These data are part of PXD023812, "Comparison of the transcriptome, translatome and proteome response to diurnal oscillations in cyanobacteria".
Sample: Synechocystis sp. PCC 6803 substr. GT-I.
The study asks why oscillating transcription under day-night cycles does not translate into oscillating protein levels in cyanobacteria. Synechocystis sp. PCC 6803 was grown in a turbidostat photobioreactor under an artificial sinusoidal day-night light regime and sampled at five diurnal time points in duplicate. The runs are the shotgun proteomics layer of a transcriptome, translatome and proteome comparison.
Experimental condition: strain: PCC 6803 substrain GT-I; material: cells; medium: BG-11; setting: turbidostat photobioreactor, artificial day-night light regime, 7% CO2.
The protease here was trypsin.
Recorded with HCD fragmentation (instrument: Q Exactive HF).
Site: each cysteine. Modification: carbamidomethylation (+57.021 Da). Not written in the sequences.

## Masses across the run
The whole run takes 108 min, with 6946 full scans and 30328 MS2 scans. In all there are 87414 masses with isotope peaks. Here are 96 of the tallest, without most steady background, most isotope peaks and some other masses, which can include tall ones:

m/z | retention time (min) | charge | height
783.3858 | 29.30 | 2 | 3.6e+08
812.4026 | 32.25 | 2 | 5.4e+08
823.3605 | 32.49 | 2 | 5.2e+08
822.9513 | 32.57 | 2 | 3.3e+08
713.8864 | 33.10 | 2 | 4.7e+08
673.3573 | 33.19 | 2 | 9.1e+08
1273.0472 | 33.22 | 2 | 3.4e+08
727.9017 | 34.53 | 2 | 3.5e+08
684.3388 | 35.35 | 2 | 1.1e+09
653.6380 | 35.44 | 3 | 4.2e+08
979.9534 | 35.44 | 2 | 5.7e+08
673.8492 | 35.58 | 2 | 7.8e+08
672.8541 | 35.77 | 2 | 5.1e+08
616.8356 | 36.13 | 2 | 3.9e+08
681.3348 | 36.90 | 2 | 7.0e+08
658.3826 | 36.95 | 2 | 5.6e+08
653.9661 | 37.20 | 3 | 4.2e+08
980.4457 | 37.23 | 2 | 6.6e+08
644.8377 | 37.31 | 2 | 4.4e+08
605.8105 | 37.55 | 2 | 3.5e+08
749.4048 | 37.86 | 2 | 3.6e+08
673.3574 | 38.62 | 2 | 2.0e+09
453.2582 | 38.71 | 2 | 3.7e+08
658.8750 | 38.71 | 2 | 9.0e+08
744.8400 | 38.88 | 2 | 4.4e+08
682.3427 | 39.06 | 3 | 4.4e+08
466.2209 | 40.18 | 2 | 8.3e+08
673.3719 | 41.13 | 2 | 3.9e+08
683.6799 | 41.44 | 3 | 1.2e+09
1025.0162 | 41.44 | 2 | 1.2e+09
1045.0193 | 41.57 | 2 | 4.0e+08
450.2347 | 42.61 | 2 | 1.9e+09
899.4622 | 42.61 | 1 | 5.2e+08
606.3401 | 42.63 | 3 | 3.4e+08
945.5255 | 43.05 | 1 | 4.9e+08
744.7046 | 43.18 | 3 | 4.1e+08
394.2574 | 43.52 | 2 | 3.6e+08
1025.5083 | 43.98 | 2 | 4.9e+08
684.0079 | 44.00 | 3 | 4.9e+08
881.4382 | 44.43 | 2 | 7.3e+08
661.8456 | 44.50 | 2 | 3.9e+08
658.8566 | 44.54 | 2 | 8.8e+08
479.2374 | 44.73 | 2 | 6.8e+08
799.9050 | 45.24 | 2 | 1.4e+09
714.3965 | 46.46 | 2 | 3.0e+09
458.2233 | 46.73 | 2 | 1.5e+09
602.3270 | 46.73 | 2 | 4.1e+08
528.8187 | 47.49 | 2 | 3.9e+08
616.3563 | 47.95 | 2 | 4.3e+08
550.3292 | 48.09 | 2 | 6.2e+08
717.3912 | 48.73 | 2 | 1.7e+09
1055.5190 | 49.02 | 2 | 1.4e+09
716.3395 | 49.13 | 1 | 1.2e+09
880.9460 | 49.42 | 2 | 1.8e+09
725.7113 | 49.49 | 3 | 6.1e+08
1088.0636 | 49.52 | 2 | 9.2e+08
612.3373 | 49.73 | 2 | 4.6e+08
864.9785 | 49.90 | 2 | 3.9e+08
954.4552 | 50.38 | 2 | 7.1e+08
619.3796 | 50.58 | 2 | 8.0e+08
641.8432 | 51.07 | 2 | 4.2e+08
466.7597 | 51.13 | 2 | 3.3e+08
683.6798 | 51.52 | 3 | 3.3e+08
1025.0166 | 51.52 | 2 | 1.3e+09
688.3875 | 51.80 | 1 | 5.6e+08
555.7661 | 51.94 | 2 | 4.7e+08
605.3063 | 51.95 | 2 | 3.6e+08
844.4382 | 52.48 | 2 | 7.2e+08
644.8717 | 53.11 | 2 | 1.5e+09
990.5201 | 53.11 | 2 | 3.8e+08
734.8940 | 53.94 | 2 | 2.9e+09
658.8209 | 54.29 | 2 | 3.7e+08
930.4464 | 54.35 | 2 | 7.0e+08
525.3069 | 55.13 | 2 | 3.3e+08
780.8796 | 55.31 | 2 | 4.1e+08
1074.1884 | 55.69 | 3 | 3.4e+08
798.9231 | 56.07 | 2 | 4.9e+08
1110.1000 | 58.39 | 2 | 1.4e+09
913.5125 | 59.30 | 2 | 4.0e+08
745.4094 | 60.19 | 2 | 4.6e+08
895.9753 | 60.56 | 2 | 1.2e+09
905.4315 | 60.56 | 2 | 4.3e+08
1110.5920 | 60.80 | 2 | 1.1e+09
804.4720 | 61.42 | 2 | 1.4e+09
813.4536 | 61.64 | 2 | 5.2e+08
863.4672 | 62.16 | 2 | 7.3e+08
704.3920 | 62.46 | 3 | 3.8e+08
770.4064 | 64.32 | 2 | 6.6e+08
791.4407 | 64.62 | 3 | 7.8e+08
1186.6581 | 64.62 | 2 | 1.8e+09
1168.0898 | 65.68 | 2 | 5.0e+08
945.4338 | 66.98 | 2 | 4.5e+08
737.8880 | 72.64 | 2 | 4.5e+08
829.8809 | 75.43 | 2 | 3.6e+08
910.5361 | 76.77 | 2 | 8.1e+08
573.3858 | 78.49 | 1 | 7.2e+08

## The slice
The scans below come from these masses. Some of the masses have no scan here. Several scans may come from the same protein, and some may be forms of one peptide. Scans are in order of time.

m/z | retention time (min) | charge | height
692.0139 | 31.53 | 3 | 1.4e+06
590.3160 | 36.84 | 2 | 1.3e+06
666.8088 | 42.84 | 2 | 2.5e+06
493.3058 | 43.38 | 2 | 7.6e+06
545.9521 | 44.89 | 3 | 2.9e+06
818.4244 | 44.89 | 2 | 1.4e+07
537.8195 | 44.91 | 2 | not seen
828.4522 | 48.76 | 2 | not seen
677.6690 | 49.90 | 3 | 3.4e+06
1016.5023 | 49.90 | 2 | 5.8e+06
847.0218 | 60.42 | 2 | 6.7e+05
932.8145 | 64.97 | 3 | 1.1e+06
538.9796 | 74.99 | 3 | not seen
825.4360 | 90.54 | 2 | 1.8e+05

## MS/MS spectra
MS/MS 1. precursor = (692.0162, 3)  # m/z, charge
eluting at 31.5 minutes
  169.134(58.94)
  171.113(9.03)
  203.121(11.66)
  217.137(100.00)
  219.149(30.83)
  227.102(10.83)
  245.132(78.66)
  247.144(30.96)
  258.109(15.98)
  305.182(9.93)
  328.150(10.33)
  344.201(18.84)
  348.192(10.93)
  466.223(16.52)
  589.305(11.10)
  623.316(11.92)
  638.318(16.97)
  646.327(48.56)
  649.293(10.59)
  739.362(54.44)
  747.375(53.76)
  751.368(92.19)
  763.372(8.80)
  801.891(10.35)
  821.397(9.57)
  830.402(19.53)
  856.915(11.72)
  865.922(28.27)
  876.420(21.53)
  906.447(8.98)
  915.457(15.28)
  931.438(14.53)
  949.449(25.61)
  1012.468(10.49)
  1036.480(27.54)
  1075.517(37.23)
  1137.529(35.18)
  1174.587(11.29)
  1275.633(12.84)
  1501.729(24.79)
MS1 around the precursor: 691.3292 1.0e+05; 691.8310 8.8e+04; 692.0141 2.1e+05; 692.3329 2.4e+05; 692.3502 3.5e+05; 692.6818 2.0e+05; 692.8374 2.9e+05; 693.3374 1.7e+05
Assigned peaks:
305.182: y3 +TGK
739.362: y7
876.420: y8 +H
1075.517: y10 +AQ
1174.587: y11 +V
1275.633: y12 +T
638.318: y12++
1501.729: y14 +PE
751.368: y14++
801.891: y15++ +T
830.402: y16++ +G
865.922: y17++ +A
915.457: y18++ +V
245.132: b2 +IM
344.201: b3 +V
821.397: y16-H2O++
856.915: y17-H2O++
906.447: y18-H2O++
217.137: a2
171.113: internal VA
227.102: internal PE
328.150: internal TPE
Best match: IMVAGTPETVAQHPSSYTGK [99%]

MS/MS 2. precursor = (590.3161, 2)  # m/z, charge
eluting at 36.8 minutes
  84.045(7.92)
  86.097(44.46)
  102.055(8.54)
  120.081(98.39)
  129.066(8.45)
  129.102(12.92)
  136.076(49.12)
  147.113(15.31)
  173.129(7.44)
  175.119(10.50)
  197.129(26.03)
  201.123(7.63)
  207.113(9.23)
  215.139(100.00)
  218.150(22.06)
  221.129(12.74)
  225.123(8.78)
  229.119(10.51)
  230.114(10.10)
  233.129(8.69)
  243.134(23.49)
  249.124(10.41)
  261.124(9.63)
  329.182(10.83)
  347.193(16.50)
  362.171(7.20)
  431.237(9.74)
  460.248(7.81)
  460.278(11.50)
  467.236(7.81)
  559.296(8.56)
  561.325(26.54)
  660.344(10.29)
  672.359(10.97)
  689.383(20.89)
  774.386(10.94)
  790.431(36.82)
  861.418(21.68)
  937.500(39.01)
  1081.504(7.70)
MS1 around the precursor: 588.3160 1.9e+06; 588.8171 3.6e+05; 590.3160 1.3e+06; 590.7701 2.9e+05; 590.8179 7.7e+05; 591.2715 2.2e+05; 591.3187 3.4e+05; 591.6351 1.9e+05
Assigned peaks:
147.113: y1 +K
218.150: y2 +A
347.193: y3 +E
460.278: y4 +I
561.325: y5 +T
689.383: y6 +Q
790.431: y7 +T
937.500: y8 +F
243.134: b2 +EI
129.102: y1-H2O
201.123: y2-NH3
329.182: y3-H2O
672.359: y6-NH3
460.248: y8-H2O++
225.123: b2-H2O
102.055: a1
215.139: a2
221.129: internal FT-CO
230.114: internal TQ
249.124: internal FT
84.045: imm(E-H2O)
86.097: imm(L/I)
120.081: imm(F)
Best match: EIFTQTIEAK [99%]

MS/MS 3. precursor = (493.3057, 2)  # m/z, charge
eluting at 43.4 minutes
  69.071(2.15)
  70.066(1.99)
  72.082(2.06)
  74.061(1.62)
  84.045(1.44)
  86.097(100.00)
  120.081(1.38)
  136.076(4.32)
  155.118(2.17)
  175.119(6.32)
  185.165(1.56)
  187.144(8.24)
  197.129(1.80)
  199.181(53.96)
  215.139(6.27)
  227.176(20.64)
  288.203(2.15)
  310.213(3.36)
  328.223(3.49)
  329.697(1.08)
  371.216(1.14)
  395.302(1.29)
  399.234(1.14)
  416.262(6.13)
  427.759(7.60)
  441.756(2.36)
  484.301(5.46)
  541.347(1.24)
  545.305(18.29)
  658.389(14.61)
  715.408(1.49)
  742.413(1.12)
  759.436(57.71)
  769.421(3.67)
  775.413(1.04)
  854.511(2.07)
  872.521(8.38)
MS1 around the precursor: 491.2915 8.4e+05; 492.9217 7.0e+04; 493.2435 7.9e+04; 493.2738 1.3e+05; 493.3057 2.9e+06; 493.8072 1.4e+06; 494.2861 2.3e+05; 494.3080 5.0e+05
Assigned peaks:
175.119: y1 +R
288.203: y2 +L
416.262: y3 +Q
545.305: y4 +E
658.389: y5 +L
329.697: y5++
759.436: y6 +T
872.521: y7 +L
227.176: b2 +IL
328.223: b3 +T
399.234: y3-NH3
742.413: y6-NH3
371.216: y6-H2O++
854.511: y7-H2O
427.759: y7-H2O++
310.213: b3-H2O
199.181: a2
484.301: precursor-H2O++
187.144: internal LT-CO
197.129: internal LT-H2O
215.139: internal LT
74.061: imm(T)
84.045: imm(E-H2O)
86.097: imm(L/I)
Best match: ILTLEQLR [99%]

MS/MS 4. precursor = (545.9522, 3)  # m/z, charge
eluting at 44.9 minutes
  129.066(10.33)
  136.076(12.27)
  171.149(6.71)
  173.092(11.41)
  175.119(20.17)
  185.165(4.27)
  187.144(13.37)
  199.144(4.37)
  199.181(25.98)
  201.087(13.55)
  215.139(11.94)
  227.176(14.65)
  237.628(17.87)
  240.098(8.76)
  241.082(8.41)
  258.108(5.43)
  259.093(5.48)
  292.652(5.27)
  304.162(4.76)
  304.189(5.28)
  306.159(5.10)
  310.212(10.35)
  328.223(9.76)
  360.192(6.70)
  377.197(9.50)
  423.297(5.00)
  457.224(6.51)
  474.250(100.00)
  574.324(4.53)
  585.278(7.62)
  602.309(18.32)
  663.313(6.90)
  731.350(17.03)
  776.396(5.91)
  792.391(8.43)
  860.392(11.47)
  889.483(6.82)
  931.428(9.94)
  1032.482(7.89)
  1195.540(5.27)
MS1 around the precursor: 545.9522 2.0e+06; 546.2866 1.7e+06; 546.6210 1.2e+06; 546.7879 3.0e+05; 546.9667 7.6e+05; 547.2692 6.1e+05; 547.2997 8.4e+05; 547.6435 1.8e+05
Assigned peaks:
175.119: y1 +R
306.159: y2 +M
377.197: y3 +A
474.250: y4 +P
237.628: y4++
602.309: y5 +Q
731.350: y6 +E
860.392: y7 +E
931.428: y8 +A
1032.482: y9 +T
1195.540: y10 +Y
227.176: b2 +IL
328.223: b3 +T
457.224: y4-NH3
585.278: y5-NH3
310.212: b3-H2O
423.297: b4-H2O
199.181: a2
173.092: internal TA
187.144: internal LT-CO
201.087: internal AE
215.139: internal LT
240.098: internal EQ-H2O
241.082: internal EE-H2O
258.108: internal EQ
259.093: internal EE
136.076: imm(Y)
Best match: ILTLYTAEEQPAMR [99%]

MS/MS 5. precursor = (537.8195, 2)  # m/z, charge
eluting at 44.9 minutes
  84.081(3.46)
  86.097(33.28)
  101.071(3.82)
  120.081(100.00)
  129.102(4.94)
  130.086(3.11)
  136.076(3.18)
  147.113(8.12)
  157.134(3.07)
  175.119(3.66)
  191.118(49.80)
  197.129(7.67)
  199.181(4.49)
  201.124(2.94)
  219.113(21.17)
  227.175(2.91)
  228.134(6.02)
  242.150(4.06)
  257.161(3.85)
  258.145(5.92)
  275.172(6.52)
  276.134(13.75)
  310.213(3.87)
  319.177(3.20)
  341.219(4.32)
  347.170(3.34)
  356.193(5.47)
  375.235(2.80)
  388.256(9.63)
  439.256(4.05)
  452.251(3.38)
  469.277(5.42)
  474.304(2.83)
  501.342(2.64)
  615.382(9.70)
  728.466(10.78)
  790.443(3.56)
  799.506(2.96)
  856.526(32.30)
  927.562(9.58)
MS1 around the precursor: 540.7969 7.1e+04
Assigned peaks:
147.113: y1 +K
275.172: y2 +Q
388.256: y3 +L
501.342: y4 +I
615.382: y5 +N
728.466: y6 +L
799.506: y7 +A
856.526: y8 +G
927.562: y9 +A
219.113: b2 +FA
276.134: b3 +G
347.170: b4 +A
129.102: y1-H2O
130.086: y1-NH3
257.161: y2-H2O
258.145: y2-NH3
191.118: a2
319.177: a4
199.181: internal IL-CO
227.175: internal IL
228.134: internal LN
242.150: internal LQ
341.219: internal LNI
356.193: internal GALN
469.277: internal NILQ
84.081: imm(K-NH3)
86.097: imm(L/I)
101.071: imm(Q)
120.081: imm(F)
Best match: FAGALNILQK [99%]

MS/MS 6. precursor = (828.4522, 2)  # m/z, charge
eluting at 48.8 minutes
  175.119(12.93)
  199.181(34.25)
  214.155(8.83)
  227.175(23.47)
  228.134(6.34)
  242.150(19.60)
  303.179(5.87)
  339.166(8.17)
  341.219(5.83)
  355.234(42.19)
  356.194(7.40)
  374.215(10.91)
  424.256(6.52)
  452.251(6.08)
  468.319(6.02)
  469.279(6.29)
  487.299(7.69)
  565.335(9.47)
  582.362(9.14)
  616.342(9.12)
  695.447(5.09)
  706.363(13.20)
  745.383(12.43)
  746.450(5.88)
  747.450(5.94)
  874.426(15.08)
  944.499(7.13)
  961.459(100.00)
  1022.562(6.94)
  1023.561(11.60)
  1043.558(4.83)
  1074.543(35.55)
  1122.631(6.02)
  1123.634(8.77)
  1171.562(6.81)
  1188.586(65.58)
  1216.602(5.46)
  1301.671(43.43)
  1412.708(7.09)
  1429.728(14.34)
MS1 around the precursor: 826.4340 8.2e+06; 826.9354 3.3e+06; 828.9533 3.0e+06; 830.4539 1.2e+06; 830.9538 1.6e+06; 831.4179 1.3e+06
Assigned peaks:
175.119: y1 +R
303.179: y2 +Q
374.215: y3 +A
487.299: y4 +L
616.342: y5 +E
745.383: y6 +E
874.426: y7 +E
961.459: y8 +S
1074.543: y9 +I
1188.586: y10 +N
1301.671: y11 +L
1429.728: y12 +Q
227.175: b2 +LL
355.234: b3 +Q
468.319: b4 +L
582.362: b5 +N
695.447: b6 +I
1171.562: y10-NH3
1412.708: y12-NH3
706.363: y12-H2O++
565.335: b5-NH3
199.181: a2
214.155: internal LQ-CO
228.134: internal LN
242.150: internal LQ
341.219: internal LNI
356.194: internal QLN
469.279: internal LQLN
Best match: LLQLNISEEELAQR [99%]

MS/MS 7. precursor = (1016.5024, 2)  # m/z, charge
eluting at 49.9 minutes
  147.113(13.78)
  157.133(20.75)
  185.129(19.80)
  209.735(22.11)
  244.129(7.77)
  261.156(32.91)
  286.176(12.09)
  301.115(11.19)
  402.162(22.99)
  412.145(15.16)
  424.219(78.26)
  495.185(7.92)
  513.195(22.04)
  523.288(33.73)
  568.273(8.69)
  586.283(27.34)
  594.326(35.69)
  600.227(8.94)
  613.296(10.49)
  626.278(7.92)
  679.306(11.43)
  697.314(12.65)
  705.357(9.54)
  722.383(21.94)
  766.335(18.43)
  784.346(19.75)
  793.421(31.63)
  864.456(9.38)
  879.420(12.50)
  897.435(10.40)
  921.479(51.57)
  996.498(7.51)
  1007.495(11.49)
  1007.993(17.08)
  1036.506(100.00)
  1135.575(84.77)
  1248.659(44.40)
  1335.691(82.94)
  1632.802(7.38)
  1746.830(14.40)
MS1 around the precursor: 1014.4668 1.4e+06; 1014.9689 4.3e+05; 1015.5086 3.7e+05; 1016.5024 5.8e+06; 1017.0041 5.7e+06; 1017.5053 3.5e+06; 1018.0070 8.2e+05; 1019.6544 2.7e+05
Assigned peaks: none
Best match: no reliable match

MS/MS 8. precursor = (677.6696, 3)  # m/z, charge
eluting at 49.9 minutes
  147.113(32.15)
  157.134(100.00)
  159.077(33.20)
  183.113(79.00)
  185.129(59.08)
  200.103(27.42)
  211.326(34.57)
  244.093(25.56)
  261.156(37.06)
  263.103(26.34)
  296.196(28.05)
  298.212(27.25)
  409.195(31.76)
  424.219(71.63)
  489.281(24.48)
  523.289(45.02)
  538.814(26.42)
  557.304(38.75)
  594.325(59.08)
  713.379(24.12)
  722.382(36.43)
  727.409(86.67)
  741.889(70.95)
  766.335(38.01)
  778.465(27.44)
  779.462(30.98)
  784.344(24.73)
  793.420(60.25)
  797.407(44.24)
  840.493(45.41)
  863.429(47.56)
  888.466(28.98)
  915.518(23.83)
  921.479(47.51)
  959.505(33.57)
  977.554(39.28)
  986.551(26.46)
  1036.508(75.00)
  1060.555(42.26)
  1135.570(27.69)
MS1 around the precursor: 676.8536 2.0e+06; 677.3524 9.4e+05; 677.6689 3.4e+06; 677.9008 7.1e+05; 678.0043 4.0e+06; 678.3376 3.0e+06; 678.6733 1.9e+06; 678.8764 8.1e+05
Assigned peaks:
557.304: y5
727.409: y7 +GI
840.493: y8 +L
977.554: y9 +H
489.281: y9++
538.814: y10++ +V
713.379: y13++ +FSD
741.889: y14++ +G
863.429: y16++ +DQ
159.077: b2 +SA
797.407: y15-NH3++
Best match: SAFDQGFSDVHLGIGEVPR [99%]

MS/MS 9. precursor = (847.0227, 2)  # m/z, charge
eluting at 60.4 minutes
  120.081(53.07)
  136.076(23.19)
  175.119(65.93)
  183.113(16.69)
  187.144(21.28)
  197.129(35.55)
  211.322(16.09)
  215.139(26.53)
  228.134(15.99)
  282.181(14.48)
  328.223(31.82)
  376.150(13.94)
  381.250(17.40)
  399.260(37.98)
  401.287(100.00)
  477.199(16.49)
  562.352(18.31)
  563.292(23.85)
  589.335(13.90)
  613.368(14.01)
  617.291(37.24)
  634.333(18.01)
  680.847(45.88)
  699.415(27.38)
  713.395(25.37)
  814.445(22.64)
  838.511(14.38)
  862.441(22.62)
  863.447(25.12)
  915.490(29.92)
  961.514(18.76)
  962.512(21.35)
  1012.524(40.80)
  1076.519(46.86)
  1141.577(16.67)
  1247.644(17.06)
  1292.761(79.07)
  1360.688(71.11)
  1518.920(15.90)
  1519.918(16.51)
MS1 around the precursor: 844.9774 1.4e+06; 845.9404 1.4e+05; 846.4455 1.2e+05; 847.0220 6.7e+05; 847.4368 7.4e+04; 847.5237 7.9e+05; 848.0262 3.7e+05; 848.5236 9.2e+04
Assigned peaks:
175.119: y1 +R
401.287: y3 +IL
613.368: y5 +PD
562.352: y9++
328.223: b3 +ILT
1292.761: b11
1518.920: b13 +IL
838.511: precursor-NH3++
1519.918: b13 isotope
Best match: ILTLEQLRLPDILR [85%] / another sequence or form [15%]

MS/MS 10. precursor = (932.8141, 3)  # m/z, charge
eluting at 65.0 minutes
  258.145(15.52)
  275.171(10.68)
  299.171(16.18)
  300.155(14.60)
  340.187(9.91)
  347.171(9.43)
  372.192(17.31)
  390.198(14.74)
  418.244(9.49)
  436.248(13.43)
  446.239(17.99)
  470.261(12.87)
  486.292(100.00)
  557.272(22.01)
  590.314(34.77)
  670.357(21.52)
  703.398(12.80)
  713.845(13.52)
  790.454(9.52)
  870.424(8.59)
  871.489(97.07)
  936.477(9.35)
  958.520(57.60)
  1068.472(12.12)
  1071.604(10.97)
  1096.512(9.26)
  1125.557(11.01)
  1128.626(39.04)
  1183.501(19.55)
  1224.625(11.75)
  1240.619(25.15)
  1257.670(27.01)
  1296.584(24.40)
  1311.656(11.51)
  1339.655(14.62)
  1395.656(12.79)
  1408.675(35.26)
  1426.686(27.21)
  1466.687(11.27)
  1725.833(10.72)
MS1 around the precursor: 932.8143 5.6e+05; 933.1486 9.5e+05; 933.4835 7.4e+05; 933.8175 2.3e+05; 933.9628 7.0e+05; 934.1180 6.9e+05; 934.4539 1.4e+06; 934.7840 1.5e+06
Assigned peaks:
275.171: y2 +QK
390.198: y3 +D
590.314: y5 +SI
703.398: y6 +I
871.489: y8 +PA
436.248: y8++
958.520: y9 +S
1071.604: y10 +L
1128.626: y11 +G
1257.670: y12 +E
372.192: b3 +[-17.0265]-QFL
557.272: b5 +GQ
670.357: b6 +L
1125.557: b10
1224.625: b11 +V
1339.655: b12 +D
1426.686: b13 +S
713.845: b13++
1725.833: b16 +IEG
258.145: y2-NH3
1408.675: b13-H2O
1311.656: a12
299.171: internal LGQ
300.155: internal IEG
446.239: internal FLGQ
Best match: [-17.0265]-QFLGQLDKPDVDSIEGLSPAISIDQK [99%]

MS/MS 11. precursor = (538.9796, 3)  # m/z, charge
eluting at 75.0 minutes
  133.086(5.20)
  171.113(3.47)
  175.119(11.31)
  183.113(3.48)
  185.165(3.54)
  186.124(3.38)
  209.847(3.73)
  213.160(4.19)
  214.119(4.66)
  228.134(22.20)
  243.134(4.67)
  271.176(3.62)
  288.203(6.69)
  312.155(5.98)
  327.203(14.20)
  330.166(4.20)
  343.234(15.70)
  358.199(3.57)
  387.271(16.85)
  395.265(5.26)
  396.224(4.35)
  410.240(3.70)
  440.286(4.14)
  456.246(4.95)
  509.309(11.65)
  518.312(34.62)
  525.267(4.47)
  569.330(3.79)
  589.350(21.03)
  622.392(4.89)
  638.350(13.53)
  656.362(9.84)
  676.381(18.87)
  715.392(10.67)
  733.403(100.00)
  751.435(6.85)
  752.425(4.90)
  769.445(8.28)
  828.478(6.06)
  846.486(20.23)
Assigned peaks:
175.119: y1 +R
288.203: y2 +L
387.271: y3 +V
518.312: y4 +M
589.350: y5 +A
676.381: y6 +S
733.403: y7 +G
846.486: y8 +L
228.134: b2 +IN
327.203: b3 +V
440.286: b4 +L
569.330: b5 +E
656.362: b6 +S
769.445: b7 +L
271.176: y2-NH3
715.392: y7-H2O
358.199: y7-H2O++
828.478: y8-H2O
638.350: b6-H2O
752.425: b7-NH3
171.113: internal LG
185.165: internal VL-CO
186.124: internal NV-CO
213.160: internal VL
214.119: internal NV
243.134: internal LE
312.155: internal LES-H2O
330.166: internal LES
456.246: internal NVLE
Best match: INVLESLLGSAMVLR [99%]

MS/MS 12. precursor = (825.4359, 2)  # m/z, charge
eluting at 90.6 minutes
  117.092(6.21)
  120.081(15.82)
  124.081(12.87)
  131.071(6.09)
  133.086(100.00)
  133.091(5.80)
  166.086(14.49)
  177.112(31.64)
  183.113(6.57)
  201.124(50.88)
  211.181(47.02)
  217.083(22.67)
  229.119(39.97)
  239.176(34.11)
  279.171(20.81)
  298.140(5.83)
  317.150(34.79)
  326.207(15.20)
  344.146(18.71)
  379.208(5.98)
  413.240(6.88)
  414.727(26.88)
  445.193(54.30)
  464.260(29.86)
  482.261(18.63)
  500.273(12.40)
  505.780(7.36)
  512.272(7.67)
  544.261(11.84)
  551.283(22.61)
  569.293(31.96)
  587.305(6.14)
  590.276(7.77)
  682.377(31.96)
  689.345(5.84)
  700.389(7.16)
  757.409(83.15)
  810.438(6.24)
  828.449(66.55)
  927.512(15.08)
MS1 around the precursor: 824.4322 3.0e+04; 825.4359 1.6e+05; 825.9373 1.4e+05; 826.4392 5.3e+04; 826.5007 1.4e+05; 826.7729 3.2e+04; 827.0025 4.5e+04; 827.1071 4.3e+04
Assigned peaks:
166.086: y1 +F
279.171: y2 +L
239.176: b2 +[+26.0157]-LV
326.207: b3 +S
413.240: b4 +S
500.273: b5 +S
587.305: b6 +S
700.389: b7 +L
757.409: b8 +G
828.449: b9 +A
927.512: b10 +V
482.261: b5-H2O
569.293: b6-H2O
682.377: b7-H2O
810.438: b9-H2O
211.181: a2
183.113: internal SL-H2O
201.124: internal SL
217.083: internal TD
229.119: internal DI
344.146: internal DID
445.193: internal TDID
120.081: imm(F)
Best match: [+26.0157]-LVSSSSLGAVTDIDLF [85%] / another sequence or form [15%]

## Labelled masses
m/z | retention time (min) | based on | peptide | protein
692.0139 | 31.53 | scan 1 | IMVAGTPETVAQHPSSYTGK | uvrA
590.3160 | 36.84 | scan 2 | EIFTQTIEAK | uvrA
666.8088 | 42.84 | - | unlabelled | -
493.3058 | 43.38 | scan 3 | ILTLEQLR | pilT
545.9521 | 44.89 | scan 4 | ILTLYTAEEQPAMR | pilT
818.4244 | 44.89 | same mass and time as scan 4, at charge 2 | ILTLYTAEEQPAMR | pilT
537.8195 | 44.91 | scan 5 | FAGALNILQK | uvrA
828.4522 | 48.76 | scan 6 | LLQLNISEEELAQR | ilvD
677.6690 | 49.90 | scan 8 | SAFDQGFSDVHLGIGEVPR | pilT
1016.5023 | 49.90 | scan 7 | unlabelled | -
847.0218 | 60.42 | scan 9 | ILTLEQLRLPDILR | pilT
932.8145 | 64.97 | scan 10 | [-17.0265]-QFLGQLDKPDVDSIEGLSPAISIDQK | uvrA
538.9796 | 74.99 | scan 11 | INVLESLLGSAMVLR | pilT
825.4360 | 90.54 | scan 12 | [+26.0157]-LVSSSSLGAVTDIDLF | ilvD

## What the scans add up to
- Scans 1, 2, 5 and 10: 4 peptides of UvrABC system protein A (uvrA, P73412). These scans cover residues 66-91, 404-413, 741-750 and 943-962 of its 970 residues.
- Scans 3, 4, 8, 9 and 11: 5 peptides of Twitching mobility protein (pilT, P74349). These scans cover residues 86-104, 159-173, 179-192 and 316-329 of its 428 residues.
- Scans 6 and 12: 2 peptides of Dihydroxy-acid dehydratase (ilvD, P74689). These scans cover residues 511-524 and 546-561 of its 561 residues.